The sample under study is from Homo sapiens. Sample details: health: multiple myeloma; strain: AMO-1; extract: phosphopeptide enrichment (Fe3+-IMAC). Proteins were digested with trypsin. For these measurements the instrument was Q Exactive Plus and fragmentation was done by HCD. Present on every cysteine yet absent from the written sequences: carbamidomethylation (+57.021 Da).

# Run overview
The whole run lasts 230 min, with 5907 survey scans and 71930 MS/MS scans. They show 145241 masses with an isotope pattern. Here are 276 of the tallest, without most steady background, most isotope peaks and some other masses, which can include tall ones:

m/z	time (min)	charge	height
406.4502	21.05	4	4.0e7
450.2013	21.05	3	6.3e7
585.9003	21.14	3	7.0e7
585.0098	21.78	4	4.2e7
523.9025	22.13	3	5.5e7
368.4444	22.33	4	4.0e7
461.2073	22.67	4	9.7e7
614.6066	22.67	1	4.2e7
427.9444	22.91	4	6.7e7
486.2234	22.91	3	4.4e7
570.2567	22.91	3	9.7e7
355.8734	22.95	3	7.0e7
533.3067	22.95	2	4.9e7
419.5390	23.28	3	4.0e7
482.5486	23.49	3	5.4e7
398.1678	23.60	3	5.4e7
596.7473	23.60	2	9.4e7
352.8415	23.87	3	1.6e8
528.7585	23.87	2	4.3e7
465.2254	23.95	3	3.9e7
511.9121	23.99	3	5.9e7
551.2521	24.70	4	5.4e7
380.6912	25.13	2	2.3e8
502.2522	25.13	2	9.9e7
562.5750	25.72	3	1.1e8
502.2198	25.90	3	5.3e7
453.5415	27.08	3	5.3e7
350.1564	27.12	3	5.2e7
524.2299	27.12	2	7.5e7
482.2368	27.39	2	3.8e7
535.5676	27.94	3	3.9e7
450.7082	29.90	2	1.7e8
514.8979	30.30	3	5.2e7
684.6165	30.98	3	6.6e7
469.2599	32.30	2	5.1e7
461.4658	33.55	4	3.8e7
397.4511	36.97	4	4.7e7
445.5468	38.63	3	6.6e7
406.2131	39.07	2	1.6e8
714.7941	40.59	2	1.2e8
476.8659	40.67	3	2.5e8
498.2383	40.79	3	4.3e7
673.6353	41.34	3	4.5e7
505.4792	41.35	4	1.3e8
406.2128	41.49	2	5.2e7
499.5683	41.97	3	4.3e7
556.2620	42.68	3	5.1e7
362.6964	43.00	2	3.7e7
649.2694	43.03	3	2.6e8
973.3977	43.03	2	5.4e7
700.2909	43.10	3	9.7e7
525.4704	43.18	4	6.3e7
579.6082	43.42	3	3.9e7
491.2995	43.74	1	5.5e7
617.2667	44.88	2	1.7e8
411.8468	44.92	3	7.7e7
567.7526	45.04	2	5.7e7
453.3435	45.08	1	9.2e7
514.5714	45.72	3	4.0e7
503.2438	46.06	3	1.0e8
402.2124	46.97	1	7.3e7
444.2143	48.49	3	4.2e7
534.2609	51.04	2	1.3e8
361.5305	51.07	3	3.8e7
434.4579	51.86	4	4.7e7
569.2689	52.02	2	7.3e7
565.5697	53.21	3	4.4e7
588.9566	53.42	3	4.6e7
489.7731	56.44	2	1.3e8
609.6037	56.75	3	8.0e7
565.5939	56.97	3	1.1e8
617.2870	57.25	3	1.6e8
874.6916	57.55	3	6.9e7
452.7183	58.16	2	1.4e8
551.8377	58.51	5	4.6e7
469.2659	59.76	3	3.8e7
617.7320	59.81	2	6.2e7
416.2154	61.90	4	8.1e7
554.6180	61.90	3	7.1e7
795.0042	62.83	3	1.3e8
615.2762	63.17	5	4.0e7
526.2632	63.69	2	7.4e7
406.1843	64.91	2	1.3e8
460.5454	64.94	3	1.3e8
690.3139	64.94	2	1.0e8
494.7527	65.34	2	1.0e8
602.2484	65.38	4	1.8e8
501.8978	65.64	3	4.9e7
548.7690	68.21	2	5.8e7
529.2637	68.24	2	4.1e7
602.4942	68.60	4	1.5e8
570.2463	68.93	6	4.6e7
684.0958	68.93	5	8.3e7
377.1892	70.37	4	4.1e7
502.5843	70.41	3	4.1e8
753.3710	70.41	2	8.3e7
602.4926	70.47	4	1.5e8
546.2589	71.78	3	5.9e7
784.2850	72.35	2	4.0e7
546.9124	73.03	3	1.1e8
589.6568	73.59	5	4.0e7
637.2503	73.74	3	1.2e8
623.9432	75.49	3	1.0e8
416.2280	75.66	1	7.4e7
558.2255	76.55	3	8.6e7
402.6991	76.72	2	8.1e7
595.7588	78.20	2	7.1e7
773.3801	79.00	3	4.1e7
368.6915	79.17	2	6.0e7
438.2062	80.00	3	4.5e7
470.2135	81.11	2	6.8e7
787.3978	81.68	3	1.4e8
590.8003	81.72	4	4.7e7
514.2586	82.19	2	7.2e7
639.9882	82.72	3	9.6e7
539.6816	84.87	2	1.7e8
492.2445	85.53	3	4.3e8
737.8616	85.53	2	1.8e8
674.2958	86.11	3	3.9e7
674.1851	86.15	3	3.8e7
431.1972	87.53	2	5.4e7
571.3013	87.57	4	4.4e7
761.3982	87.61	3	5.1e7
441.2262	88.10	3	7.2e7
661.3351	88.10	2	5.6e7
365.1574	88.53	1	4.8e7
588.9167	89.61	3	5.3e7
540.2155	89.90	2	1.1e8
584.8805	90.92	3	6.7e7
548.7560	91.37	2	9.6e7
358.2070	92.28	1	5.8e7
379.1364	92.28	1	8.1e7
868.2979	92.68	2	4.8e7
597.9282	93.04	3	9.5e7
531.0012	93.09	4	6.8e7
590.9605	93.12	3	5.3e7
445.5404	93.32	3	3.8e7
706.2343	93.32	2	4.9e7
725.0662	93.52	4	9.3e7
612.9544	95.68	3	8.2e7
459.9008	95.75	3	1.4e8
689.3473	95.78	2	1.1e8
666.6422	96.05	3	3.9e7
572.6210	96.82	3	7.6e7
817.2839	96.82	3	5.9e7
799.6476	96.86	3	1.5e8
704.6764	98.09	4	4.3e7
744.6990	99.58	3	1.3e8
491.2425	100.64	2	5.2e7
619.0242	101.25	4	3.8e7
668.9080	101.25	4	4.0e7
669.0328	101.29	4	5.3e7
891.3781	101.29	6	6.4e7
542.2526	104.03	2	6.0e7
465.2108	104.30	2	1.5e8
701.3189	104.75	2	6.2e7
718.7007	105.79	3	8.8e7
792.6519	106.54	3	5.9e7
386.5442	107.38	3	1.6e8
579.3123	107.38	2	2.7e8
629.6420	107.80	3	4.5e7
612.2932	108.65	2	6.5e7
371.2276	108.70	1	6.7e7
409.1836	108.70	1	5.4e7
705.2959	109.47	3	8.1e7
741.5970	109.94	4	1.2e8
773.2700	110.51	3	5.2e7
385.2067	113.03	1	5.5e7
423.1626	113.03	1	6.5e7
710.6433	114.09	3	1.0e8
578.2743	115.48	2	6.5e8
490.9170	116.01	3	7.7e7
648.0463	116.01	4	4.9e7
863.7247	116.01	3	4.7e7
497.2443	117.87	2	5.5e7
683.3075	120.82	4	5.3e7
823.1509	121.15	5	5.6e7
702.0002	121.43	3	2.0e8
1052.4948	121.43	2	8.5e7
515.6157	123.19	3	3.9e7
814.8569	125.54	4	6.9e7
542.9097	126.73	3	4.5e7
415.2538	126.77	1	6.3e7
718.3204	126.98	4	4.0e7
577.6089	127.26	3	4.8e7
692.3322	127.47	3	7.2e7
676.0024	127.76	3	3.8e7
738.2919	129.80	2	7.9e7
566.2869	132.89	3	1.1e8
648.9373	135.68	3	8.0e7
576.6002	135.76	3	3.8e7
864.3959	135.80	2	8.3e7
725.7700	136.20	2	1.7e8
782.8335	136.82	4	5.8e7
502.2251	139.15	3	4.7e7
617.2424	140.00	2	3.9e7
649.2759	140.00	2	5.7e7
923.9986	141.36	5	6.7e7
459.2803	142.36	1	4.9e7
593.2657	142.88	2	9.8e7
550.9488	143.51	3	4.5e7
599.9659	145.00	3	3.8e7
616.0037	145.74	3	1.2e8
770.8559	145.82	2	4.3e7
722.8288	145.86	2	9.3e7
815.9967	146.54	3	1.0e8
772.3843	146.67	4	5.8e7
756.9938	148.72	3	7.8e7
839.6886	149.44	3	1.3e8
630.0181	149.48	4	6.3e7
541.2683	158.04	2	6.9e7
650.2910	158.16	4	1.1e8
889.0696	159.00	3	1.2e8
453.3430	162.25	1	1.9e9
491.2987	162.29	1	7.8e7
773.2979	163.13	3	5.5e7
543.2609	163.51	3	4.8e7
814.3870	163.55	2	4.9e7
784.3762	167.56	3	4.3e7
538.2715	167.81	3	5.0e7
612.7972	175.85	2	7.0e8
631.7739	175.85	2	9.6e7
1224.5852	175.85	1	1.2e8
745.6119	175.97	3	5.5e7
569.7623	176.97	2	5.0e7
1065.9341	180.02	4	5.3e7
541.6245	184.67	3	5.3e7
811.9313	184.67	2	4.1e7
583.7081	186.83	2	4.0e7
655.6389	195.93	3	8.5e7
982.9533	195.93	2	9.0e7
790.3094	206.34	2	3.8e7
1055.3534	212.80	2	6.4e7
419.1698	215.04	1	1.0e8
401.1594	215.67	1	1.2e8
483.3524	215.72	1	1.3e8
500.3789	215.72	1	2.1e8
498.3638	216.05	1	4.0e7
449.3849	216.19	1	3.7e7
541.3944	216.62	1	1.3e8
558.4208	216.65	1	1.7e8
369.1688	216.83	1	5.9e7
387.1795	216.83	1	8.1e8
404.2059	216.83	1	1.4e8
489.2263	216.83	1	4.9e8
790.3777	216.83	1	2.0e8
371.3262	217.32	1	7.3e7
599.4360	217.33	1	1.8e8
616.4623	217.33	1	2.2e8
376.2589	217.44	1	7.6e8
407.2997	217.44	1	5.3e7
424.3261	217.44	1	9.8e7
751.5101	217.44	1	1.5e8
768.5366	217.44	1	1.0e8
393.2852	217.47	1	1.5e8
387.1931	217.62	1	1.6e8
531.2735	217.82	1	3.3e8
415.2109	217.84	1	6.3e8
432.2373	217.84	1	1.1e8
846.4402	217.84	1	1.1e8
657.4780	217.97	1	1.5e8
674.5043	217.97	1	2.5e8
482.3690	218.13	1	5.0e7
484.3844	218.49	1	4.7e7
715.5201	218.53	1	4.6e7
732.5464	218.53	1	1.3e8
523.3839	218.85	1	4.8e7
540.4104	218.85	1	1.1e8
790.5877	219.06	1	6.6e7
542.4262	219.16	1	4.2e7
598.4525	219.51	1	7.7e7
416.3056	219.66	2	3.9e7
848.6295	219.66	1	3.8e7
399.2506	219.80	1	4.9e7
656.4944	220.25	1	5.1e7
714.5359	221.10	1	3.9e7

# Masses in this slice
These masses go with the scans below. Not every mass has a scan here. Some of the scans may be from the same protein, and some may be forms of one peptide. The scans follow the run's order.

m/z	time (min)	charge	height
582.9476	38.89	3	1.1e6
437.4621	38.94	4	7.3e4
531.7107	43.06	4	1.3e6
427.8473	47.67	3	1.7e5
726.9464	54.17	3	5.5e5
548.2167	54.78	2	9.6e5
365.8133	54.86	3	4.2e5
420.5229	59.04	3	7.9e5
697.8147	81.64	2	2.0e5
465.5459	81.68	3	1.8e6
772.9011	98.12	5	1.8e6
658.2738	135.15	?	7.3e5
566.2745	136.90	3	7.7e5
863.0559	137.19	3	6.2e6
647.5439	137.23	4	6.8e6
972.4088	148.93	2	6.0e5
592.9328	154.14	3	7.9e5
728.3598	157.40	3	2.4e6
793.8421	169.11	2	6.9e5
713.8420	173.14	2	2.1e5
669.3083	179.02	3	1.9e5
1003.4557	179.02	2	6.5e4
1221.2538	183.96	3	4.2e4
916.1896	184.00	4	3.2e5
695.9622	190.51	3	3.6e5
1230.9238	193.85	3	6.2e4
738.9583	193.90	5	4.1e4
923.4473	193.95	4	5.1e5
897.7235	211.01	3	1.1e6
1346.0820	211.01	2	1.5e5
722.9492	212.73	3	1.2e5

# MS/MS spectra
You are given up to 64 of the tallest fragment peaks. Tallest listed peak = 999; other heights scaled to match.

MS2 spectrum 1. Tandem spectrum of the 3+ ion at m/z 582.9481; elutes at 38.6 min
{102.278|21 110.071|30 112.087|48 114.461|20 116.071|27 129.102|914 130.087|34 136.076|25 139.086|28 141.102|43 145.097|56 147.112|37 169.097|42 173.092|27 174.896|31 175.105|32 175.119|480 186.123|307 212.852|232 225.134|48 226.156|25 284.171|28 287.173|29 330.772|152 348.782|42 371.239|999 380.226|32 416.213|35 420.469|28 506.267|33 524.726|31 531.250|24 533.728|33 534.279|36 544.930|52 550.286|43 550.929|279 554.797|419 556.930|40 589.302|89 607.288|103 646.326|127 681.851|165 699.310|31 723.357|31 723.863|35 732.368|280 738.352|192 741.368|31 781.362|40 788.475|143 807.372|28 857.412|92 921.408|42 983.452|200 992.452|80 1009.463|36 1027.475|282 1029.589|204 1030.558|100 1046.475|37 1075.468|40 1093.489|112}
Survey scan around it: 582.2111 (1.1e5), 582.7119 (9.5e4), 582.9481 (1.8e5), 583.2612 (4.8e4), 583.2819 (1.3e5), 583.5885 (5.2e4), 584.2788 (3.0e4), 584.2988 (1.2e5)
Proposed sequence: GKTANS(+79.97)PGSGARPDPVR
Confidence: 0.99
Source protein: Probable ATP-dependent RNA helicase DDX10 (DDX10, Q13206)
Identified fragments:
- 112.087: immonium R-NH3
- 145.097: int. TA-CO
- 169.097: b2-NH3+
- 173.092: int. TA
- 175.119: y1+
- 186.123: b2+
- 287.173: b3+
- 371.239: y3+
- 506.267: y10++
- 550.286: precursor-H3PO4+++
- 554.797: y11++
- 589.302: y12-H3PO4++
- 646.326: y13-H3PO4++
- 681.851: y14-H3PO4++
- 732.368: y15-H3PO4++
- 781.362: y15++

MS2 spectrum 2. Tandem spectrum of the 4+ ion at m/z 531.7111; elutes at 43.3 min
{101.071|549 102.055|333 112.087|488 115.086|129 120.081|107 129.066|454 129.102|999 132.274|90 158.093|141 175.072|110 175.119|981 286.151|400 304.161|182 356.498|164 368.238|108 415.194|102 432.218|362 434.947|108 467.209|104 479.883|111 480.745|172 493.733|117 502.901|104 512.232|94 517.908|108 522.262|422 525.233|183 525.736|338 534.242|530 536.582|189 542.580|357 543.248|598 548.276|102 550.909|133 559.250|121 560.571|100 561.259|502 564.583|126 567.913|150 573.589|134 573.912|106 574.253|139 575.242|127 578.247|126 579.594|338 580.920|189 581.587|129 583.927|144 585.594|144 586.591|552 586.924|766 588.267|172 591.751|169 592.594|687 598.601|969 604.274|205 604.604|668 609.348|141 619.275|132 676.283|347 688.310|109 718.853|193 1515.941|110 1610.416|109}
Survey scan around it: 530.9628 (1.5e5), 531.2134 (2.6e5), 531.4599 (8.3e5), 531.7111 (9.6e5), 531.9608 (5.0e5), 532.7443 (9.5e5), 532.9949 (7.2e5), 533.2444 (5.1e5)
Proposed sequence: KT(+79.97)KY(+79.97)T(+79.97)ILDNMDEQER
Confidence: 0.85
Source protein: Dyslexia-associated protein KIAA0319 (KIAA0319, Q5VV43)
Identified fragments:
- 101.071: immonium Q
- 102.055: immonium E
- 112.087: immonium R-NH3
- 158.093: y1-NH3+
- 175.119: y1+
- 286.151: y2-H2O+
- 304.161: y2+
- 415.194: y3-NH3+
- 432.218: y3+
- 543.248: y4-H2O+
- 561.259: y4+
- 575.242: y9++
- 676.283: y5+

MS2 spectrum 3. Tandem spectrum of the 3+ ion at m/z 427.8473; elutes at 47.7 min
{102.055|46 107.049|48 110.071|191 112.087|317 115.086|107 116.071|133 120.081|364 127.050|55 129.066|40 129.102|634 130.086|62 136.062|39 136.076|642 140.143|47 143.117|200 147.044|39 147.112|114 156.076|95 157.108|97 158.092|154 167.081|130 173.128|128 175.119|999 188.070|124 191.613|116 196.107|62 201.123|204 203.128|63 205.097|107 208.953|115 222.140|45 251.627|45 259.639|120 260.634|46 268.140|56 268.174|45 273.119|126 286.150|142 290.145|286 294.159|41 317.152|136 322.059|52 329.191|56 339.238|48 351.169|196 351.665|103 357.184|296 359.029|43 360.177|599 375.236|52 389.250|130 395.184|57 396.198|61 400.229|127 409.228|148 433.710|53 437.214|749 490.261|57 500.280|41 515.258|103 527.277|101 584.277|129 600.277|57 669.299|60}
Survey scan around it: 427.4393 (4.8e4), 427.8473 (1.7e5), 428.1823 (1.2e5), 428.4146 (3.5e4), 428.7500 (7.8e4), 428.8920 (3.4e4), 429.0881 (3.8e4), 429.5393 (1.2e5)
Proposed sequence: RKDDS(+79.97)YFDR
Confidence: 0.99
Source protein: Nuclear receptor coactivator 5 (NCOA5, Q9HCD5)
Identified fragments:
- 112.087: immonium R-NH3
- 120.081: immonium F
- 136.076: immonium Y
- 157.108: y1-H2O+
- 158.092: y1-NH3+
- 175.119: y1+
- 191.613: b3-H2O++
- 268.174: b2-NH3+
- 273.119: y2-NH3+
- 290.145: y2+
- 395.184: precursor-H3PO4+++
- 400.229: b3+
- 437.214: y3+
- 515.258: b4+
- 584.277: b5-H3PO4+
- 600.277: y4+
- 669.299: y5-H3PO4+

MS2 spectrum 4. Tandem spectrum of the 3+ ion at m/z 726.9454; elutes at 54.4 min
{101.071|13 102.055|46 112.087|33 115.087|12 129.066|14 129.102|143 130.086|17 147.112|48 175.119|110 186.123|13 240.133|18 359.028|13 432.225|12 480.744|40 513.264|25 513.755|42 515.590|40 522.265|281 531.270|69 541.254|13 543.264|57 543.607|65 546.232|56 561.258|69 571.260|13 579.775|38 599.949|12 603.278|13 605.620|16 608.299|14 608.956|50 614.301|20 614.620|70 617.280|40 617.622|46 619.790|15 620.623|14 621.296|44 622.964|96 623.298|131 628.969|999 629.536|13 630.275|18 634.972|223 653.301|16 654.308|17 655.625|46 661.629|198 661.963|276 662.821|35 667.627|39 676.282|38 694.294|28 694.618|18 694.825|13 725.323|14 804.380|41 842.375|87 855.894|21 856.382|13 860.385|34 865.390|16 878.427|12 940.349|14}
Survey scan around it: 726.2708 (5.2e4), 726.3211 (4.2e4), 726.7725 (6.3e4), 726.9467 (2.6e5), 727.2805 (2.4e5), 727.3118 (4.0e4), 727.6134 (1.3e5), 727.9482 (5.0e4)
Proposed sequence: no reliable match

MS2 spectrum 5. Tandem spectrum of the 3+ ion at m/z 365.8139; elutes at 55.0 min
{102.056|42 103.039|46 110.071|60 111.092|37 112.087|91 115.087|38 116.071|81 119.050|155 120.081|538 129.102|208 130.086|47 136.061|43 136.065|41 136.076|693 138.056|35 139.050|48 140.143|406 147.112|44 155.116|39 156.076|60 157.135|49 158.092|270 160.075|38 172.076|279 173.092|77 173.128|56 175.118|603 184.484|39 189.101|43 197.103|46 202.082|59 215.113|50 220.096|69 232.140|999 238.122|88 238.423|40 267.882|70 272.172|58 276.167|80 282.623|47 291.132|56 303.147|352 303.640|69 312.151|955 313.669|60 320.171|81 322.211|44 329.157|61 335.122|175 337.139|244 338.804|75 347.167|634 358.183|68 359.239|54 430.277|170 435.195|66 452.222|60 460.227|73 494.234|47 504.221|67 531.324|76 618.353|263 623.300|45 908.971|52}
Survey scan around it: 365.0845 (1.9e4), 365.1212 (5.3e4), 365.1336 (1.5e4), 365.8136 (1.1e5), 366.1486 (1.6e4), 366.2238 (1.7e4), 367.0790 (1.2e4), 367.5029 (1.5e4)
Proposed sequence: YRDS(+79.97)FDGR
Confidence: 0.99
Source protein: Nuclear receptor coactivator 5 (NCOA5, Q9HCD5)
Identified fragments:
- 112.087: immonium R-NH3
- 120.081: immonium F
- 136.076: immonium Y
- 158.092: y1-NH3+
- 175.118: y1+
- 215.113: y2-NH3+
- 232.140: y2+
- 303.147: b2-NH3+
- 320.171: b2+
- 329.157: y3-H2O+
- 347.167: y3+
- 435.195: b3+
- 494.234: y4+
- 504.221: b4-H3PO4+

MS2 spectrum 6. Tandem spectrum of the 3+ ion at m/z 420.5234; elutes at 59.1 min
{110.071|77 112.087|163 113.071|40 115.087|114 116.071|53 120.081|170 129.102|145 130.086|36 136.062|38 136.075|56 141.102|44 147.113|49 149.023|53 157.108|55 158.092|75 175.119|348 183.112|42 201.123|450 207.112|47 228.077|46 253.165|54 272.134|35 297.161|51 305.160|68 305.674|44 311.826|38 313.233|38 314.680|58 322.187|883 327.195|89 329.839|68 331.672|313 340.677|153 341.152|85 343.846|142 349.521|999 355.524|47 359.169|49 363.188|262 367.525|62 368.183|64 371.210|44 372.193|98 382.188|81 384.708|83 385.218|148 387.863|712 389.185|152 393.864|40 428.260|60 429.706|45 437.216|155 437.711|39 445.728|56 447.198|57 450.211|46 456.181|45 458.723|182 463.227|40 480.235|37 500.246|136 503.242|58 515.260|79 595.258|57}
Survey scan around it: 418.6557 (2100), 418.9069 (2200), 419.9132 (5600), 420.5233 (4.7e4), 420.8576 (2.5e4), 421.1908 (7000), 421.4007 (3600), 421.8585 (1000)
Proposed sequence: DLRDS(+79.97)RDFR
Confidence: 0.99
Source protein: Nuclear receptor coactivator 5 (NCOA5, Q9HCD5)
Identified fragments:
- 112.087: immonium R-NH3
- 120.081: immonium F
- 157.108: y1-H2O+
- 158.092: y1-NH3+
- 175.119: y1+
- 201.123: a2+
- 272.134: int. RD
- 297.161: y4++
- 305.160: y2-NH3+
- 322.187: y2+
- 331.672: y5-H3PO4++
- 363.188: b6-H3PO4++
- 385.218: b3+
- 387.863: precursor-H3PO4+++
- 389.185: y6-H3PO4++
- 437.216: y3+
- 500.246: b4+

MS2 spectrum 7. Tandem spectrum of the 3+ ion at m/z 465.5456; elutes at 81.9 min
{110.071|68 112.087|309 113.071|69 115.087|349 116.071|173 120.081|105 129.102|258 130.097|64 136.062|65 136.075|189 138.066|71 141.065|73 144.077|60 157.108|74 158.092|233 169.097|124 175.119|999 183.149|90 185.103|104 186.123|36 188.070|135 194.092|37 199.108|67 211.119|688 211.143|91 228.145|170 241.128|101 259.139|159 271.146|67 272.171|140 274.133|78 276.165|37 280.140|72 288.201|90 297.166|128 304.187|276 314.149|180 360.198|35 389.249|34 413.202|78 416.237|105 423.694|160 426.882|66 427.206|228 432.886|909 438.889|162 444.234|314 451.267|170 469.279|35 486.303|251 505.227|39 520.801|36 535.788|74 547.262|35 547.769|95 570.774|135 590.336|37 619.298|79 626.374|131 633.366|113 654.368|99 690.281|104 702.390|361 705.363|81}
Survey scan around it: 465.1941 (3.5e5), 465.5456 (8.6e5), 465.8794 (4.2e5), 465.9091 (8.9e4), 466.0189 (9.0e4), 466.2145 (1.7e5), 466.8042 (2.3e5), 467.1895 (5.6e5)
Proposed sequence: REGS(+79.97)YDRYLR
Confidence: 0.99
Source protein: Nuclear receptor coactivator 5 (NCOA5, Q9HCD5)
Identified fragments:
- 112.087: immonium R-NH3
- 136.075: immonium Y
- 157.108: y1-H2O+
- 158.092: y1-NH3+
- 175.119: y1+
- 288.201: y2+
- 304.187: y4++
- 423.694: b7-H3PO4++
- 432.886: precursor-H3PO4+++
- 451.267: y3+
- 505.227: b8-H3PO4++
- 570.774: y9-H3PO4++
- 590.336: y4-NH3+
- 690.281: b6-H3PO4+
- 705.363: y5-NH3+

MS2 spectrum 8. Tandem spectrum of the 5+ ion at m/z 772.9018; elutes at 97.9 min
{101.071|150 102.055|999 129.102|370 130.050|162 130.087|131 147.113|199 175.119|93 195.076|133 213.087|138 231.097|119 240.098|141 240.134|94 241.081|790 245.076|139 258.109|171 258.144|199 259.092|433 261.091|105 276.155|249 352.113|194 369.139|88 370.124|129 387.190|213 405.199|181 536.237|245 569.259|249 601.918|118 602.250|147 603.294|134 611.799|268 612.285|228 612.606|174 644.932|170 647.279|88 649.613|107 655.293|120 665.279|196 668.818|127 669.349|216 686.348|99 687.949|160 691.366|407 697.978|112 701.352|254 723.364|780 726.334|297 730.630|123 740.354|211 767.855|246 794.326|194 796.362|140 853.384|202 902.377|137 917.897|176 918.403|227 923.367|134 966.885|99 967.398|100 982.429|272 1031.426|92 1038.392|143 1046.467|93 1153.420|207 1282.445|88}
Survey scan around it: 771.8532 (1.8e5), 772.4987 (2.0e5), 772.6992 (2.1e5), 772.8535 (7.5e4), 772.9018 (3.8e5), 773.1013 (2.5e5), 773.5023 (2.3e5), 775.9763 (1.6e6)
Proposed sequence: RLEGTEHRQDNDT(+79.97)GNEEQEEEEDDEEEMEEK via the M+2 peak
Confidence: 0.99
Source protein: Probable ATP-dependent RNA helicase DDX10 (DDX10, Q13206)
Identified fragments:
- 101.071: immonium Q
- 102.055: immonium E
- 129.102: y1-H2O+
- 130.087: y1-NH3+
- 147.113: y1+
- 213.087: int. TE-H2O
- 231.097: int. TE
- 240.098: int. EQ-H2O
- 241.081: int. EE-H2O
- 245.076: int. ED
- 258.109: int. EQ
- 258.144: y2-H2O+
- 259.092: int. EE
- 261.091: int. EM
- 276.155: y2+
- 387.190: y3-H2O+
- 405.199: y3+
- 536.237: y4+
- 601.918: b15+++
- 602.250: b15+++ 13C
- 603.294: b10-NH3++
- 611.799: b10++
- 644.932: b16+++
- 647.279: y5-H2O+
- 665.279: y5+
- 668.818: b11++
- 686.348: b6+
- 687.949: b17+++
- 726.334: b12++
- 730.630: b18+++
- 767.855: b13-H3PO4++
- 794.326: y6+
- 796.362: b14-H3PO4++
- 853.384: b15-H3PO4++
- 902.377: b15++
- 917.897: b16-H3PO4++
- 918.403: b16-H3PO4++ 13C
- 923.367: y7+
- 966.885: b16++
- 982.429: b17-H3PO4++
- 1031.426: b17++
- 1038.392: y8+
- 1046.467: b18-H3PO4++
- 1153.420: y9+

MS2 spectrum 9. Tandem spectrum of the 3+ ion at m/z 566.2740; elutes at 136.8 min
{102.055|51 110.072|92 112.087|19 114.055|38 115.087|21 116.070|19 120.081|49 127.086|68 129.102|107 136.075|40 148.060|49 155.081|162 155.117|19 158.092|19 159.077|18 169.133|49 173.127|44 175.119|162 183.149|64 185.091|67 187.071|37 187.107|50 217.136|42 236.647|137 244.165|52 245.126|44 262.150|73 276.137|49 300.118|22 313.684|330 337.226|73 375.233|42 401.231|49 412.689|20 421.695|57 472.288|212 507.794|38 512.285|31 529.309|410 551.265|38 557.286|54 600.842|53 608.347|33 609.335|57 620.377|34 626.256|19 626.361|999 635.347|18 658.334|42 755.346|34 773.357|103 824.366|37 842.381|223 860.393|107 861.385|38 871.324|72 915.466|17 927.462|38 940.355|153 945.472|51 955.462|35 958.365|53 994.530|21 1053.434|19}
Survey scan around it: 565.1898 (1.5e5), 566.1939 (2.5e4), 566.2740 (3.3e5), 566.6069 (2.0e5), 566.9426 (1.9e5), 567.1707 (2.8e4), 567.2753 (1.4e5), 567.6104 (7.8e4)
Proposed sequence: LMRSS(+79.97)TDSLPGPISR
Confidence: 0.50
Also possible: LMRS(+79.97)STDSLPGPISR, probability 0.35; LMRSST(+79.97)DSLPGPISR, probability 0.15
Source protein: Nuclear receptor coactivator 5 (NCOA5, Q9HCD5)
Identified fragments, assuming the first:
- 112.087: immonium R-NH3
- 127.086: int. PG-CO
- 155.081: int. PG
- 158.092: y1-NH3+
- 175.119: y1+
- 217.136: a2+
- 236.647: y4++
- 245.126: y2-NH3+
- 262.150: y2+
- 313.684: y6++
- 375.233: y3+
- 401.231: b3+
- 472.288: y4+
- 512.285: y5-NH3+
- 529.309: y5+
- 557.286: b5-H3PO4+
- 608.347: y6-H2O+
- 609.335: y6-NH3+
- 626.361: y6+
- 658.334: b6-H3PO4+
- 773.357: b7-H3PO4+
- 860.393: b8-H3PO4+
- 940.355: b8-H2O+
- 958.365: b8+
- 1053.434: b9-H2O+

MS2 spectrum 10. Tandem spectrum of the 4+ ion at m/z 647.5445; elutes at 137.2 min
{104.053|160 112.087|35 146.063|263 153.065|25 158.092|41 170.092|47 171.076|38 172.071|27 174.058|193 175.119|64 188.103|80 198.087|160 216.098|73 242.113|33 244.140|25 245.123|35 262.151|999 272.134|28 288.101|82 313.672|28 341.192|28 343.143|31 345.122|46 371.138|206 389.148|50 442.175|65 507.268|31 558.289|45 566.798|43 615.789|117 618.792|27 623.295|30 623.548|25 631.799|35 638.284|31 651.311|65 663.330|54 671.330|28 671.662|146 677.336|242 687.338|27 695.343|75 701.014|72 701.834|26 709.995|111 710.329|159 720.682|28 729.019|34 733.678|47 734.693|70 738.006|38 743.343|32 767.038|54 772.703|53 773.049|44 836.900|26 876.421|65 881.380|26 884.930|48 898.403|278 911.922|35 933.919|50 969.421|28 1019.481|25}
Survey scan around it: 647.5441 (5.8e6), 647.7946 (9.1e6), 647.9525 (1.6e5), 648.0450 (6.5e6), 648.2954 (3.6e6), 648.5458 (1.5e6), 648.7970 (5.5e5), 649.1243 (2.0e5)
Proposed sequence: (+42.01)-MNTAPSRPS(+79.97)PTRRDPYGFGDSR
Confidence: 0.60
Also possible: (+42.01)-MNTAPSRPSPT(+79.97)RRDPYGFGDSR, probability 0.15; (+42.01)-MNTAPS(+79.97)RPSPTRRDPYGFGDSR, probability 0.15
Source protein: Nuclear receptor coactivator 5 (NCOA5, Q9HCD5)
Identified fragments, assuming the first:
- 104.053: immonium M
- 112.087: immonium R-NH3
- 146.063: a1+
- 158.092: y1-NH3+
- 174.058: b1+
- 175.119: y1+
- 188.103: int. NT-CO
- 198.087: int. NT-H2O
- 216.098: int. NT
- 244.140: y2-H2O+
- 245.123: y2-NH3+
- 262.151: y2+
- 272.134: int. RD
- 288.101: b2+
- 341.192: int. PSR
- 371.138: b3-H2O+
- 389.148: b3+
- 442.175: b4-H2O+
- 638.284: y6+
- 709.995: y18+++
- 710.329: y18+++ 13C
- 733.678: y19+++
- 881.380: y8-NH3+
- 898.403: y8+

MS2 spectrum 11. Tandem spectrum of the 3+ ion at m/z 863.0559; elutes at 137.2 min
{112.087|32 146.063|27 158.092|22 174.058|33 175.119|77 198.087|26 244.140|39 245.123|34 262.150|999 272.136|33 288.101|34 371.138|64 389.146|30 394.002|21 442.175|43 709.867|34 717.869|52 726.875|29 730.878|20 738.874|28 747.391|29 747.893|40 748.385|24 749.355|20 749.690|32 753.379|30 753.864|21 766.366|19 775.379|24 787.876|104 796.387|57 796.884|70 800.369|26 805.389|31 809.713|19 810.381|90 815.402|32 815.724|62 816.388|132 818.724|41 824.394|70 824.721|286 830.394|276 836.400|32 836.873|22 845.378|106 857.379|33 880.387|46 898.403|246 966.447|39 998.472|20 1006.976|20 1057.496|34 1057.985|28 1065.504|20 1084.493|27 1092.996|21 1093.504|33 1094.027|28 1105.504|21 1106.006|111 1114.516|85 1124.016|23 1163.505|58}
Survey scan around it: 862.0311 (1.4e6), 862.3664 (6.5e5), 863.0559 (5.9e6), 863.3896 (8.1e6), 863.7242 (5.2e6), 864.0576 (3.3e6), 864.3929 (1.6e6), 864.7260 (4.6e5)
Proposed sequence: (+42.01)-MNTAPSRPS(+79.97)PTRRDPYGFGDSR
Confidence: 0.90
Also possible: (+42.01)-MNTAPSRPSPT(+79.97)RRDPYGFGDSR, probability 0.10
Source protein: Nuclear receptor coactivator 5 (NCOA5, Q9HCD5)
Identified fragments, assuming the first:
- 112.087: immonium R-NH3
- 146.063: a1+
- 158.092: y1-NH3+
- 174.058: b1+
- 175.119: y1+
- 244.140: y2-H2O+
- 245.123: y2-NH3+
- 262.150: y2+
- 272.136: int. RD
- 288.101: b2+
- 371.138: b3-H2O+
- 389.146: b3+
- 442.175: b4-H2O+
- 738.874: b13-H3PO4++
- 796.387: b14-H3PO4++
- 796.884: y14-H3PO4++
- 800.369: b7+
- 830.394: precursor-H3PO4+++
- 836.873: b14-NH3++
- 845.378: b14++
- 857.379: precursor-NH3+++
- 898.403: y8+
- 966.447: b9-H3PO4+
- 1114.516: b20-H3PO4++
- 1163.505: b20++

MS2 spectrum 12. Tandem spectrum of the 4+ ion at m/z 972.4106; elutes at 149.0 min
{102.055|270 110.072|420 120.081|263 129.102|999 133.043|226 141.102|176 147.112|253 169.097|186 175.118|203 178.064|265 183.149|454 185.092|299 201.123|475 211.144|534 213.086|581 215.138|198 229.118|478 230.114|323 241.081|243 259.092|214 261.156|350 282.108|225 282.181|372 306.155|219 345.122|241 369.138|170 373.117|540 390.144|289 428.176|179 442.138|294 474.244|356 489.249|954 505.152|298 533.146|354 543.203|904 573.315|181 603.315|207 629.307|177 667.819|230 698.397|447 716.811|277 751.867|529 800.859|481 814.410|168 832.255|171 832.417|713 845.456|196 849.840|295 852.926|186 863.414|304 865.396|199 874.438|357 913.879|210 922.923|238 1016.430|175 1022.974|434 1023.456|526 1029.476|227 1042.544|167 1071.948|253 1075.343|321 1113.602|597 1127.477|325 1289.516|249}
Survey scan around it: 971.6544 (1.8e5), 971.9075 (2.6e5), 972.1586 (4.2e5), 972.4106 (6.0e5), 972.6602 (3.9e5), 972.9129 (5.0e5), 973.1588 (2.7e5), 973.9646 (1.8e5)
Proposed sequence: MKTLETQPLAPDCCPSDQDPAPAHPS(+79.97)PHAS(+79.97)PMNK via the M+1 peak
Confidence: 0.90
Source protein: Telomerase Cajal body protein 1 (WRAP53, Q9BUR4)
Identified fragments:
- 102.055: immonium E
- 110.072: immonium H
- 129.102: y1-H2O+
- 133.043: immonium C(cam)
- 147.112: y1+
- 261.156: y2+
- 282.181: int. PLA
- 306.155: int. PAH
- 345.122: int. CPS
- 373.117: int. PDC
- 428.176: int. PSDQ
- 474.244: int. PAPAH
- 489.249: y4+
- 505.152: int. CCPS
- 533.146: int. PDCC
- 543.203: int. PSDQD
- 603.315: b5+
- 629.307: y6-H3PO4+
- 716.811: y13-H3PO4++
- 800.859: y15-H3PO4++
- 814.410: b7-H2O+
- 832.417: b7+
- 849.840: y15++
- 863.414: y8-H3PO4+
- 1042.544: b9+
- 1071.948: y20-H3PO4++
- 1113.602: b10+
- 1127.477: y10-H3PO4+
- 1289.516: y23-H3PO4++

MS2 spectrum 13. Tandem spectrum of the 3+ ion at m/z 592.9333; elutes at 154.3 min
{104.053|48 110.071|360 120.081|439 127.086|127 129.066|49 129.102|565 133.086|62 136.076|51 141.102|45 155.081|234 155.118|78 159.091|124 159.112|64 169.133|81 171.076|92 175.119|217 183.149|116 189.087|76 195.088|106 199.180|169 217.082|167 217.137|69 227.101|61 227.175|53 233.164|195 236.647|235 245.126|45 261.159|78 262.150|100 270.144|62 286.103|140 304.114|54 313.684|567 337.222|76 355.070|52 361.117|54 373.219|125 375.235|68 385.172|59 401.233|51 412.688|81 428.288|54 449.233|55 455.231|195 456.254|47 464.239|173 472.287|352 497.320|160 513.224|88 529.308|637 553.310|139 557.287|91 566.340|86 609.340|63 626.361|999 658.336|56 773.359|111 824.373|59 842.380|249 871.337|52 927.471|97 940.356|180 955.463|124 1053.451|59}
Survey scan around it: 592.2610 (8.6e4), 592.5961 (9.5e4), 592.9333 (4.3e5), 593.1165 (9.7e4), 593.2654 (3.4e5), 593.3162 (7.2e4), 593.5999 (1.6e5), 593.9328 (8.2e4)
Proposed sequence: LMRSS(+79.97)TDS(+79.97)LPGPISR
Confidence: 0.45
Also possible: LMRS(+79.97)STDS(+79.97)LPGPISR, probability 0.35; LMRSST(+79.97)DS(+79.97)LPGPISR, probability 0.20
Source protein: Nuclear receptor coactivator 5 (NCOA5, Q9HCD5)
Identified fragments, assuming the first:
- 104.053: immonium M
- 127.086: int. PG-CO
- 155.081: int. PG
- 175.119: y1+
- 189.087: int. TD-CO
- 217.082: int. TD
- 217.137: a2+
- 236.647: y4++
- 245.126: y2-NH3+
- 262.150: y2+
- 313.684: y6++
- 375.235: y3+
- 401.233: b3+
- 472.287: y4+
- 529.308: y5+
- 557.287: b5-H3PO4+
- 609.340: y6-NH3+
- 626.361: y6+
- 658.336: b6-H3PO4+
- 773.359: b7-H3PO4+
- 871.337: b7+
- 940.356: b8-H3PO4+
- 1053.451: b9-H3PO4+

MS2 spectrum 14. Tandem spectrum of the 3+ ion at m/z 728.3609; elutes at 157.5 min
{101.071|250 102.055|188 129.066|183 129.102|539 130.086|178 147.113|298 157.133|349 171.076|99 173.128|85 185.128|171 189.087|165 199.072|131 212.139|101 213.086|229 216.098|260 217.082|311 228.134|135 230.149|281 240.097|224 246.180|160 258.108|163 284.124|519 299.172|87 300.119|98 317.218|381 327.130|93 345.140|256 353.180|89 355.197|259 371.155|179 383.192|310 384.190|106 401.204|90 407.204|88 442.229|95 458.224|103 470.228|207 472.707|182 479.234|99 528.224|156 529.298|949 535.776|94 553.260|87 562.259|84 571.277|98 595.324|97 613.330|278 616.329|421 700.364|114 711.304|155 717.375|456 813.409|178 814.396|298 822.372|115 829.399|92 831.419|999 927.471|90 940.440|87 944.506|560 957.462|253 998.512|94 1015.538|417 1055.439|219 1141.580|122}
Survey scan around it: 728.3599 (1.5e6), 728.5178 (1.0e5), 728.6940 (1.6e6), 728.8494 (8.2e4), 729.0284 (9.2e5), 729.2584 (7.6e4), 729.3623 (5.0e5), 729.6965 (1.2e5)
Proposed sequence: TKS(+79.97)NSLSEQLAINTSPDAVK
Confidence: 0.65
Also possible: TKSNS(+79.97)LSEQLAINTSPDAVK, probability 0.25
Source protein: FK506-binding protein 15 (FKBP15, Q5T1M5)
Identified fragments, assuming the first:
- 101.071: immonium Q
- 102.055: immonium E
- 129.102: y1-H2O+
- 130.086: y1-NH3+
- 147.113: y1+
- 157.133: int. LA-CO
- 171.076: int. TS-H2O
- 185.128: int. LA
- 189.087: int. TS
- 199.072: int. SE-H2O
- 212.139: b2-H2O+
- 213.086: int. PD
- 216.098: int. NT
- 217.082: int. SE
- 228.134: int. IN
- 230.149: b2+
- 240.097: int. EQ-H2O
- 246.180: y2+
- 258.108: int. EQ
- 284.124: int. PDA
- 299.172: b3-H3PO4+
- 300.119: int. SPD
- 317.218: y3+
- 327.130: int. SEQ-H2O
- 345.140: int. SEQ
- 371.155: int. SPDA
- 383.192: int. PDAV
- 407.204: y8-H2O++
- 442.229: int. EQLA
- 458.224: int. LSEQ
- 479.234: b9-H3PO4++
- 528.224: b9++
- 529.298: y5+
- 535.776: b10-H3PO4++
- 613.330: b6-H3PO4+
- 616.329: y6+
- 700.364: b7-H3PO4+
- 711.304: b6+
- 717.375: y7+
- 813.409: y8-H2O+
- 814.396: y8-NH3+
- 829.399: b8-H3PO4+
- 831.419: y8+
- 927.471: y9-NH3+
- 944.506: y9+
- 957.462: b9-H3PO4+
- 998.512: y10-NH3+
- 1015.538: y10+
- 1055.439: b9+
- 1141.580: b11-H3PO4+

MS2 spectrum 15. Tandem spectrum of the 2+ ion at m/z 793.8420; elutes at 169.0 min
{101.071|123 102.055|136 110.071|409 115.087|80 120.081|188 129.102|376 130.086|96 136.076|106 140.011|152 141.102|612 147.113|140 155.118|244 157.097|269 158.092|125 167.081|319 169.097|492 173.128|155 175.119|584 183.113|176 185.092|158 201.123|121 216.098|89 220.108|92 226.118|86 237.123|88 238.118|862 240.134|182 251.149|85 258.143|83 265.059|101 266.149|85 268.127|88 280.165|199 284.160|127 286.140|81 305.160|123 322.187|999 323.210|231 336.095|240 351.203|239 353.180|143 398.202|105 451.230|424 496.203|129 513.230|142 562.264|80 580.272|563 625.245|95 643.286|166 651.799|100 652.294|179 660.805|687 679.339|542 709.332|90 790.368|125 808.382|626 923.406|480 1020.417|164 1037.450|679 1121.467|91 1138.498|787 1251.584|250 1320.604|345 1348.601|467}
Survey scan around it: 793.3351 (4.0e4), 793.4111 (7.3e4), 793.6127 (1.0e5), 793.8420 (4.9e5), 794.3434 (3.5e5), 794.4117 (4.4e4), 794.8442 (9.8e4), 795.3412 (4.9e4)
Proposed sequence: APS(+79.97)LTNDEVEEFR
Confidence: 0.99
Source protein: Probable ATP-dependent RNA helicase DDX10 (DDX10, Q13206)
Identified fragments:
- 102.055: immonium E
- 120.081: immonium F
- 141.102: a2+
- 158.092: y1-NH3+
- 169.097: b2+
- 175.119: y1+
- 216.098: int. TN
- 238.118: b3-H3PO4+
- 265.059: int. PS(+79.97)
- 305.160: y2-NH3+
- 322.187: y2+
- 336.095: b3+
- 351.203: b4-H3PO4+
- 451.230: y3+
- 562.264: y4-H2O+
- 580.272: y4+
- 660.805: y11-H3PO4++
- 679.339: y5+
- 709.332: y12-H3PO4++
- 790.368: y6-H2O+
- 808.382: y6+
- 923.406: y7+
- 1020.417: y8-NH3+
- 1037.450: y8+
- 1121.467: y9-NH3+
- 1138.498: y9+
- 1251.584: y10+
- 1320.604: y11-H3PO4+

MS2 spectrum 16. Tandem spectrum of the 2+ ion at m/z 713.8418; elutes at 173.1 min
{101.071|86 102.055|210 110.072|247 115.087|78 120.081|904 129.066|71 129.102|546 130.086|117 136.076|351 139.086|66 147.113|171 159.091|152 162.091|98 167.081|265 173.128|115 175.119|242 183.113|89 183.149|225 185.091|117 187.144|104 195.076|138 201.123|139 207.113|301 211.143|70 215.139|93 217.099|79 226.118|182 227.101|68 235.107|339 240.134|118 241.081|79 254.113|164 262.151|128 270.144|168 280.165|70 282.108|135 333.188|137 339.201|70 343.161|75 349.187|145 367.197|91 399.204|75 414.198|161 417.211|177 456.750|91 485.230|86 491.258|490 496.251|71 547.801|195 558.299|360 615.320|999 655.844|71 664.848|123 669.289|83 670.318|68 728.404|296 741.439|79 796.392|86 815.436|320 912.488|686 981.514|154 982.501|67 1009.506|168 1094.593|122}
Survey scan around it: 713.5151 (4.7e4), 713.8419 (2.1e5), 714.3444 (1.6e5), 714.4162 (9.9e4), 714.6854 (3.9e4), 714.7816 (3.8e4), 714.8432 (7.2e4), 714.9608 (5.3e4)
Proposed sequence: FSLS(+79.97)PSLGPQASR
Confidence: 0.99
Source protein: Protein FAM53C (FAM53C, Q9NYF3)
Identified fragments:
- 101.071: immonium Q
- 120.081: immonium F
- 167.081: int. PS-H2O
- 173.128: int. SL-CO
- 175.119: y1+
- 183.113: int. SL-H2O
- 185.091: int. PS
- 201.123: int. SL
- 207.113: a2+
- 217.099: b2-H2O+
- 226.118: int. PQ
- 235.107: b2+
- 262.151: y2+
- 333.188: y3+
- 417.211: b4-H3PO4+
- 456.750: y9++
- 491.258: y10-H3PO4++
- 547.801: y11-H3PO4++
- 558.299: y5+
- 615.320: y6+
- 664.848: precursor-H3PO4++
- 728.404: y7+
- 815.436: y8+
- 912.488: y9+
- 981.514: y10-H3PO4+
- 1094.593: y11-H3PO4+

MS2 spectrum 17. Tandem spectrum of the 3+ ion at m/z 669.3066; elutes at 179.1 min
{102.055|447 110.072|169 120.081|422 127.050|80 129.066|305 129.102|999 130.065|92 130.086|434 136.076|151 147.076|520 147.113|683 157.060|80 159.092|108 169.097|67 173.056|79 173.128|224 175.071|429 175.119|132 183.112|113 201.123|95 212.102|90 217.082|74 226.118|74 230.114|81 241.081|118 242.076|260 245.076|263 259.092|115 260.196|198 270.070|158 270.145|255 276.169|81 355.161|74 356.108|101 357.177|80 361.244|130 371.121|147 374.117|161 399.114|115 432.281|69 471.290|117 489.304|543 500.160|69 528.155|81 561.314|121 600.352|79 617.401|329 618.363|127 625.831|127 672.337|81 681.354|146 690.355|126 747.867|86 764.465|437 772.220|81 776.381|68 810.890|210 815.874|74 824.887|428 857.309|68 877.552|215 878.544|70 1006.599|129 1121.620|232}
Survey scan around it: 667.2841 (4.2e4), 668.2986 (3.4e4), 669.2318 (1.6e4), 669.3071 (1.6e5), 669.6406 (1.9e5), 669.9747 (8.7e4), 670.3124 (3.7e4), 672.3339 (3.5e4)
Proposed sequence: SSLS(+79.97)GDEEDELFKGATLK
Confidence: 0.98
Source protein: FK506-binding protein 15 (FKBP15, Q5T1M5)
Identified fragments:
- 102.055: immonium E
- 120.081: immonium F
- 129.066: int. GA
- 129.102: y1-H2O+
- 130.086: y1-NH3+
- 147.076: a2+
- 147.113: y1+
- 157.060: b2-H2O+
- 173.056: int. GD
- 173.128: int. SL-CO
- 175.071: b2+
- 183.112: int. SL-H2O
- 201.123: int. SL
- 212.102: int. GAT-H2O
- 217.082: int. DE-CO
- 230.114: int. GAT
- 241.081: int. EE-H2O
- 245.076: int. DE
- 259.092: int. EE
- 260.196: y2+
- 270.145: b3-H2O+
- 276.169: int. FK
- 356.108: int. DEE-H2O
- 357.177: b4-H3PO4+
- 361.244: y3+
- 374.117: int. DEE
- 432.281: y4+
- 471.290: y5-H2O+
- 489.304: y5+
- 561.314: y10++
- 617.401: y6+
- 625.831: y11++
- 681.354: y12-H2O++
- 690.355: y12++
- 747.867: y13++
- 764.465: y7+
- 776.381: y14++
- 810.890: y15-H3PO4++
- 877.552: y8+
- 1006.599: y9+
- 1121.620: y10+

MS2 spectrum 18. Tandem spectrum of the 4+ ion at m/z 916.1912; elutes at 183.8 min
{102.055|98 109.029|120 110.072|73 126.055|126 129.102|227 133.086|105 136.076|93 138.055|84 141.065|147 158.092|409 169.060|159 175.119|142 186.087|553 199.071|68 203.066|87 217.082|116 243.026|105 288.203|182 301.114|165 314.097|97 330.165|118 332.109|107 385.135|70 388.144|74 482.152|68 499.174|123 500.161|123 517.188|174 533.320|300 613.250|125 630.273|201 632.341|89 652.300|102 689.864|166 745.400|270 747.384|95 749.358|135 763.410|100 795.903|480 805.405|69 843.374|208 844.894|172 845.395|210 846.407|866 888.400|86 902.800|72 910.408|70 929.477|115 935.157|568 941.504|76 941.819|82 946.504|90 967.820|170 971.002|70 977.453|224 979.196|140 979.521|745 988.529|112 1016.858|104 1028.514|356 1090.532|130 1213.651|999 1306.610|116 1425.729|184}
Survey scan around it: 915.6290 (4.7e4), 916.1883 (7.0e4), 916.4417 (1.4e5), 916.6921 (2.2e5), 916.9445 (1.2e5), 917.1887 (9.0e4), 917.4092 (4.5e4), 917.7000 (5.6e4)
Proposed sequence: NADSELMPPPPERGDPPRLS(+79.97)PDPVAGSAVSQELR
Confidence: 0.90
Source protein: Telomerase Cajal body protein 1 (WRAP53, Q9BUR4)
Identified fragments:
- 102.055: immonium E
- 158.092: a2+
- 169.060: b2-NH3+
- 175.119: y1+
- 186.087: b2+
- 199.071: int. SE-H2O
- 203.066: int. DS
- 217.082: int. SE
- 288.203: y2+
- 301.114: b3+
- 314.097: int. DSE-H2O
- 330.165: int. SEL
- 332.109: int. DSE
- 388.144: b4+
- 499.174: b5-H2O+
- 500.161: b5-NH3+
- 517.188: b5+
- 613.250: b6-NH3+
- 630.273: b6+
- 632.341: y5+
- 652.300: int. PPERGD
- 843.374: b16-H2O++
- 844.894: y16-NH3++
- 845.395: y16-NH3++ 13C
- 967.820: y27+++
- 979.521: y19-H3PO4++
- 1028.514: y19++
- 1213.651: y12+
- 1425.729: y14+

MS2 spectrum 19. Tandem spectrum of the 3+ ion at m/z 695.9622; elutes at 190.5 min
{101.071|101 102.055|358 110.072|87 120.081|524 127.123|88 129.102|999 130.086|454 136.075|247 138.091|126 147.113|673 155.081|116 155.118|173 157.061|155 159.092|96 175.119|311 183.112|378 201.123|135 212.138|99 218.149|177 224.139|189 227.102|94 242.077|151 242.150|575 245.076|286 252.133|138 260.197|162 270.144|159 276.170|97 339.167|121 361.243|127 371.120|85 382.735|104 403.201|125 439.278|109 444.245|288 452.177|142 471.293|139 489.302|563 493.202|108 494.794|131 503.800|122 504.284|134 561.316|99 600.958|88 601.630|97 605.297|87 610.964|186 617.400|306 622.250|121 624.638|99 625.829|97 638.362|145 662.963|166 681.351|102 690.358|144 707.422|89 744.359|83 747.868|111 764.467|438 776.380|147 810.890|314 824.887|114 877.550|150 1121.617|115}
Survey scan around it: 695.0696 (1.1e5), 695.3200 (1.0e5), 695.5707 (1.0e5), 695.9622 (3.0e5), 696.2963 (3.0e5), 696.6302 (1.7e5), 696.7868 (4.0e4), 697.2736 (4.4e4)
Relative to scan 17, the neutral mass is about 79.97 Da heavier. Shared peaks include that scan's y7+, y8+, y10+, y10++, y11++, y12++, y13++ and y14++.
Proposed sequence: SS(+79.97)LS(+79.97)GDEEDELFKGATLK
Confidence: 0.60
Also possible: S(+79.97)SLS(+79.97)GDEEDELFKGATLK, probability 0.40
Source protein: FK506-binding protein 15 (FKBP15, Q5T1M5)
Identified fragments, assuming the first:
- 102.055: immonium E
- 120.081: immonium F
- 129.102: y1-H2O+
- 130.086: y1-NH3+
- 147.113: y1+
- 157.061: b2-H3PO4+
- 245.076: int. DE
- 260.197: y2+
- 270.144: b3-H3PO4+
- 276.170: int. FK
- 361.243: y3+
- 382.735: y7++
- 439.278: y8++
- 471.293: y5-H2O+
- 489.302: y5+
- 494.794: y9-H2O++
- 503.800: y9++
- 561.316: y10++
- 617.400: y6+
- 625.829: y11++
- 681.351: y12-H2O++
- 690.358: y12++
- 747.868: y13++
- 764.467: y7+
- 776.380: y14++
- 810.890: y15-H3PO4++
- 877.550: y8+
- 1121.617: y10+

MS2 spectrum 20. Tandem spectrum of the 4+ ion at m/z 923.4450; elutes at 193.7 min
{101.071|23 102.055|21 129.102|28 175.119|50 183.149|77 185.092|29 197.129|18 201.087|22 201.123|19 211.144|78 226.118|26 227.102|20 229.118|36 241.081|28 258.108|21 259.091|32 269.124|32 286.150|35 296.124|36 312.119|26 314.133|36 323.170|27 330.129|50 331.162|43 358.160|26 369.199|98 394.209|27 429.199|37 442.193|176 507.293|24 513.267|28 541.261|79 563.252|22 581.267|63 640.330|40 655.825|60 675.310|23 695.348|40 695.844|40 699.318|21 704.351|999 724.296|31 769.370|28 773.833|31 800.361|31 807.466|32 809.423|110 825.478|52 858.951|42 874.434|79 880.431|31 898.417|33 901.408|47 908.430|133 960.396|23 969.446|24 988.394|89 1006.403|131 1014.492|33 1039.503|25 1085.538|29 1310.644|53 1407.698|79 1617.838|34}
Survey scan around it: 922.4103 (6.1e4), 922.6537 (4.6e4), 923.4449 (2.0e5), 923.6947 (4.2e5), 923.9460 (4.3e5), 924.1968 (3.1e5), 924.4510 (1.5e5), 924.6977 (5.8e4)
Proposed sequence: ERPES(+79.97)PMVPSEQVVEEAVPLPPQALTTSQDGHR
Confidence: 0.99
Source protein: FK506-binding protein 15 (FKBP15, Q5T1M5)
Identified fragments:
- 101.071: immonium Q
- 102.055: a1+
- 175.119: y1+
- 183.149: int. PL-CO
- 185.092: int. PS
- 197.129: int. VP
- 201.087: int. EA
- 201.123: int. VE-CO
- 211.144: int. PL
- 226.118: int. PQ
- 227.102: int. PE
- 229.118: int. VE
- 241.081: int. EE-H2O
- 258.108: int. EQ
- 259.091: int. EE
- 269.124: b2-NH3+
- 286.150: b2+
- 296.124: int. PSE-H2O
- 312.119: int. EEA-H2O
- 314.133: int. PSE
- 323.170: int. PPQ
- 330.129: int. EEA
- 358.160: int. VEE
- 369.199: y3+
- 394.209: int. PPQA
- 429.199: int. VEEA
- 442.193: int. PSEQ
- 507.293: int. PPQAL
- 541.261: int. PSEQV
- 581.267: b5-H3PO4+
- 640.330: int. PSEQVV
- 655.825: y12++
- 675.310: b12-H3PO4++
- 695.348: y13-H2O++
- 695.844: y13-NH3++
- 699.318: y6+
- 704.351: y13++
- 724.296: b12++
- 773.833: b13++
- 800.361: y7+
- 809.423: y15++
- 858.951: y16++
- 901.408: y8+
- 908.430: b8-H3PO4+
- 988.394: b8-H2O+
- 1006.403: b8+
- 1014.492: y9+
- 1085.538: y10+
- 1310.644: y12+
- 1407.698: y13+
- 1617.838: y15+

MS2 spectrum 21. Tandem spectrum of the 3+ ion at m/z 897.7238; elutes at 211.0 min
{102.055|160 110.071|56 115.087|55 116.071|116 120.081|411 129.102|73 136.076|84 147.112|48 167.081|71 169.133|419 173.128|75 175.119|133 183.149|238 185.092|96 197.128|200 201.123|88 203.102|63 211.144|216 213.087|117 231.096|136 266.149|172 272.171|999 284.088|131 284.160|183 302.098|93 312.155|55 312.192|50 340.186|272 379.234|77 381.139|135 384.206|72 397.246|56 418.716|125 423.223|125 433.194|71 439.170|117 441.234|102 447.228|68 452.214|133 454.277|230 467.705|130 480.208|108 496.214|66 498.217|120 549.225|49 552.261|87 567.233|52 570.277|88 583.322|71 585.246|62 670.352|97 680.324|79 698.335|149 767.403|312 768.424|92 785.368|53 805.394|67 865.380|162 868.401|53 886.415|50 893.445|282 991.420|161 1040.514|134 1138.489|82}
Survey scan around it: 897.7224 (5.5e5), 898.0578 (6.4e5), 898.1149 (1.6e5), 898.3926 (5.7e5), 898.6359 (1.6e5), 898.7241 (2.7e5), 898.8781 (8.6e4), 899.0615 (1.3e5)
Proposed sequence: EGDPVSLSTPLETEFGS(+79.97)PSELS(+79.97)PR
Confidence: 0.99
Source protein: Telomerase Cajal body protein 1 (WRAP53, Q9BUR4)
Identified fragments:
- 102.055: a1+
- 120.081: immonium F
- 167.081: int. PS-H2O
- 169.133: int. PV-CO
- 173.128: int. SL-CO
- 175.119: y1+
- 183.149: int. PL-CO
- 185.092: int. PS
- 197.128: int. PV
- 201.123: int. SL
- 203.102: int. ET-CO
- 211.144: int. PL
- 213.087: int. DP
- 231.096: int. ET
- 266.149: int. PVS-H2O
- 272.171: y2+
- 284.088: b3-H2O+
- 284.160: int. PVS
- 302.098: b3+
- 312.155: int. DPV
- 312.192: int. TPL
- 340.186: int. PLE
- 381.139: b4-H2O+
- 384.206: y7-H3PO4++
- 397.246: int. PVSL
- 433.194: y7++
- 439.170: y3+
- 441.234: int. TPLE
- 454.277: y4-H3PO4+
- 467.705: y8-H3PO4++
- 480.208: b5-H2O+
- 496.214: y9-H3PO4++
- 498.217: b5+
- 570.277: int. PLETE
- 583.322: y5-H3PO4+
- 585.246: b6+
- 670.352: y6-H3PO4+
- 680.324: b7-H2O+
- 698.335: b7+
- 767.403: y7-H3PO4+
- 785.368: b8+
- 865.380: y7+
- 868.401: b9-H2O+
- 886.415: b9+
- 991.420: y9-H3PO4+
- 1138.489: y10-H3PO4+

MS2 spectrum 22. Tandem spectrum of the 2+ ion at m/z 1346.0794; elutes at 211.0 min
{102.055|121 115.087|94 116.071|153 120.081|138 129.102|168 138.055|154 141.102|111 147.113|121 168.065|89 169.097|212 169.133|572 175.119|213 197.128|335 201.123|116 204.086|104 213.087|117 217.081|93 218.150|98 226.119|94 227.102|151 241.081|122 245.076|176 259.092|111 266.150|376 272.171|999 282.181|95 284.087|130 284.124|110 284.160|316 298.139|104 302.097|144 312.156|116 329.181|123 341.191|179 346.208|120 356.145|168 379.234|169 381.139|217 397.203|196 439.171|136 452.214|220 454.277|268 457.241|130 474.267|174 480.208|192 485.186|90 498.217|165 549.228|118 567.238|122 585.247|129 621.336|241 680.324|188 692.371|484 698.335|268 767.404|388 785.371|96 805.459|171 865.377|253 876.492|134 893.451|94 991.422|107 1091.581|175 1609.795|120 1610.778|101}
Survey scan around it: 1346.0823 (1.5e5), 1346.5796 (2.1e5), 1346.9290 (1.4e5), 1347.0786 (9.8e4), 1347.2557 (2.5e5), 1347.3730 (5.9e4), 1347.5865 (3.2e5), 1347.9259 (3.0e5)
The same neutral mass as scan 21, in a different charge state and at about the same time. Shared peaks include that scan's b5+, b6+, b7+, b8+, y1+, y2+, y3+ and y7+.
Proposed sequence: EGDPVSLSTPLETEFGS(+79.97)PSELS(+79.97)PR
Confidence: 0.80
Source protein: Telomerase Cajal body protein 1 (WRAP53, Q9BUR4), if the peptide is right
Identified fragments:
- 102.055: a1+
- 120.081: immonium F
- 175.119: y1+
- 266.150: int. PVS-H2O
- 272.171: y2+
- 284.087: b3-H2O+
- 284.160: int. PVS
- 302.097: b3+
- 312.156: int. DPV
- 341.191: y3-H3PO4+
- 381.139: b4-H2O+
- 439.171: y3+
- 454.277: y4-H3PO4+
- 480.208: b5-H2O+
- 498.217: b5+
- 567.238: b6-H2O+
- 585.247: b6+
- 680.324: b7-H2O+
- 698.335: b7+
- 767.404: y7-H3PO4+
- 785.371: b8+
- 865.377: y7+
- 991.422: y9-H3PO4+

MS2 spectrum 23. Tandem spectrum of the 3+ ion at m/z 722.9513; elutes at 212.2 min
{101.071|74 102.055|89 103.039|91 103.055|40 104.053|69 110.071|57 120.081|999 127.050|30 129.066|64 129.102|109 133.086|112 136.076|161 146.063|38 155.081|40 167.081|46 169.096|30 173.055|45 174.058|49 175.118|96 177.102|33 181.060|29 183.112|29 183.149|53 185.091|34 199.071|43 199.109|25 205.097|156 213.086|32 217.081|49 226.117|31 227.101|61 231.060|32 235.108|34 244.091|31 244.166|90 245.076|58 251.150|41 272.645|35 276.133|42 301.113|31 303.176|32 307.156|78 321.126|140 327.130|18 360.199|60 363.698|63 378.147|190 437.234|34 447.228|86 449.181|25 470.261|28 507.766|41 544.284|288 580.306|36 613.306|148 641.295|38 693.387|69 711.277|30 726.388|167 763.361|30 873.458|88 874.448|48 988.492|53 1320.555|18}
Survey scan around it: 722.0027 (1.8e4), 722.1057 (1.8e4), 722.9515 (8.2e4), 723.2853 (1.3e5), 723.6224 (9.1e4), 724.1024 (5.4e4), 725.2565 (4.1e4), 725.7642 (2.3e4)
Proposed sequence: (+42.01)-MFGAGDEDDTDFLS(+79.97)PSGGAR
Confidence: 0.99
Source protein: FK506-binding protein 15 (FKBP15, Q5T1M5)
Identified fragments:
- 101.071: int. GA-CO
- 102.055: immonium E
- 104.053: immonium M
- 120.081: immonium F
- 129.066: int. GA
- 146.063: a1+
- 167.081: int. PS-H2O
- 173.055: int. GD
- 174.058: b1+
- 175.118: y1+
- 177.102: int. FG-CO
- 185.091: int. PS
- 199.071: int. DT-H2O
- 205.097: int. FG
- 217.081: int. DT
- 231.060: int. DD
- 244.091: int. AGD
- 245.076: int. DE
- 272.645: y6++
- 276.133: int. FGA
- 301.113: int. GAGD
- 303.176: y3+
- 307.156: y7-H3PO4++
- 321.126: b2+
- 360.199: y4+
- 363.698: y8-H3PO4++
- 378.147: b3+
- 437.234: y9-H3PO4++
- 447.228: y5+
- 449.181: b4+
- 544.284: y6+
- 613.306: y7-H3PO4+
- 711.277: y7+
- 726.388: y8-H3PO4+
- 873.458: y9-H3PO4+
- 988.492: y10-H3PO4+

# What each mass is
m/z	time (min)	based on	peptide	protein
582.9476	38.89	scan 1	GKTANS(+79.97)PGSGARPDPVR	DDX10
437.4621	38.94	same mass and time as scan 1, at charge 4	GKTANS(+79.97)PGSGARPDPVR	DDX10
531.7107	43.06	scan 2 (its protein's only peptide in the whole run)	KT(+79.97)KY(+79.97)T(+79.97)ILDNMDEQER	KIAA0319 (rests on one peptide)
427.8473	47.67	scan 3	RKDDS(+79.97)YFDR	NCOA5
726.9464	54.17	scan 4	unknown	-
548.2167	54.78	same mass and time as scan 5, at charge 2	YRDS(+79.97)FDGR	NCOA5
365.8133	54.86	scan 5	YRDS(+79.97)FDGR	NCOA5
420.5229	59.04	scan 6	DLRDS(+79.97)RDFR	NCOA5
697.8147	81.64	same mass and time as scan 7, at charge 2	REGS(+79.97)YDRYLR	NCOA5
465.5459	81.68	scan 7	REGS(+79.97)YDRYLR	NCOA5
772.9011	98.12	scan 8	RLEGTEHRQDNDT(+79.97)GNEEQEEEEDDEEEMEEK via the M+2 peak	DDX10
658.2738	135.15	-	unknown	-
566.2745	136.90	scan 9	LMRSS(+79.97)TDSLPGPISR (site uncertain)	NCOA5
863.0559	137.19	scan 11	(+42.01)-MNTAPSRPS(+79.97)PTRRDPYGFGDSR (site uncertain)	NCOA5
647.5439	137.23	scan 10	(+42.01)-MNTAPSRPS(+79.97)PTRRDPYGFGDSR (site uncertain)	NCOA5
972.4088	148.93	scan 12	MKTLETQPLAPDCCPSDQDPAPAHPS(+79.97)PHAS(+79.97)PMNK via the M+1 peak	WRAP53
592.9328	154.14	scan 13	LMRSS(+79.97)TDS(+79.97)LPGPISR (site uncertain)	NCOA5
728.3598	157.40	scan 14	TKS(+79.97)NSLSEQLAINTSPDAVK (site uncertain)	FKBP15
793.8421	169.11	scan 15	APS(+79.97)LTNDEVEEFR	DDX10
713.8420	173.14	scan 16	FSLS(+79.97)PSLGPQASR	FAM53C
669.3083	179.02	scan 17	SSLS(+79.97)GDEEDELFKGATLK	FKBP15
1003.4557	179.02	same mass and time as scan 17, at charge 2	SSLS(+79.97)GDEEDELFKGATLK	FKBP15
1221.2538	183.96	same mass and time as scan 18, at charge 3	NADSELMPPPPERGDPPRLS(+79.97)PDPVAGSAVSQELR	WRAP53
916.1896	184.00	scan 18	NADSELMPPPPERGDPPRLS(+79.97)PDPVAGSAVSQELR	WRAP53
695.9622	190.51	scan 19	SS(+79.97)LS(+79.97)GDEEDELFKGATLK (site uncertain)	FKBP15
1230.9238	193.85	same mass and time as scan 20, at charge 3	ERPES(+79.97)PMVPSEQVVEEAVPLPPQALTTSQDGHR	FKBP15
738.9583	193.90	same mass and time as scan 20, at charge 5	ERPES(+79.97)PMVPSEQVVEEAVPLPPQALTTSQDGHR	FKBP15
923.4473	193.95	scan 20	ERPES(+79.97)PMVPSEQVVEEAVPLPPQALTTSQDGHR	FKBP15
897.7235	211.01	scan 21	EGDPVSLSTPLETEFGS(+79.97)PSELS(+79.97)PR	WRAP53
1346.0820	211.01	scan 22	EGDPVSLSTPLETEFGS(+79.97)PSELS(+79.97)PR (uncertain)	WRAP53, if the peptide is right
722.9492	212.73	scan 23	(+42.01)-MFGAGDEDDTDFLS(+79.97)PSGGAR	FKBP15

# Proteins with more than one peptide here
- Scans 1, 8 and 15: 3 peptides of Probable ATP-dependent RNA helicase DDX10 (DDX10, Q13206). These scans cover residues 2-18, 537-549 and 565-595 of its 875 residues.
- Scans 3, 5, 6, 7, 9, 10, 11 and 13: 6 peptides of Nuclear receptor coactivator 5 (NCOA5, Q9HCD5). These scans cover residues 1-22, 92-100, 123-132, 139-155 and 374-388 of its 579 residues.
- Scans 12, 18 and 21: 3 peptides of Telomerase Cajal body protein 1 (WRAP53, Q9BUR4). These scans cover residues 1-92 of its 548 residues. Scan 22 may belong here too.
- Scans 14, 17, 19, 20 and 23: 4 peptides of FK506-binding protein 15 (FKBP15, Q5T1M5). These scans cover residues 1-20, 342-361, 975-1007 and 1161-1178 of its 1219 residues.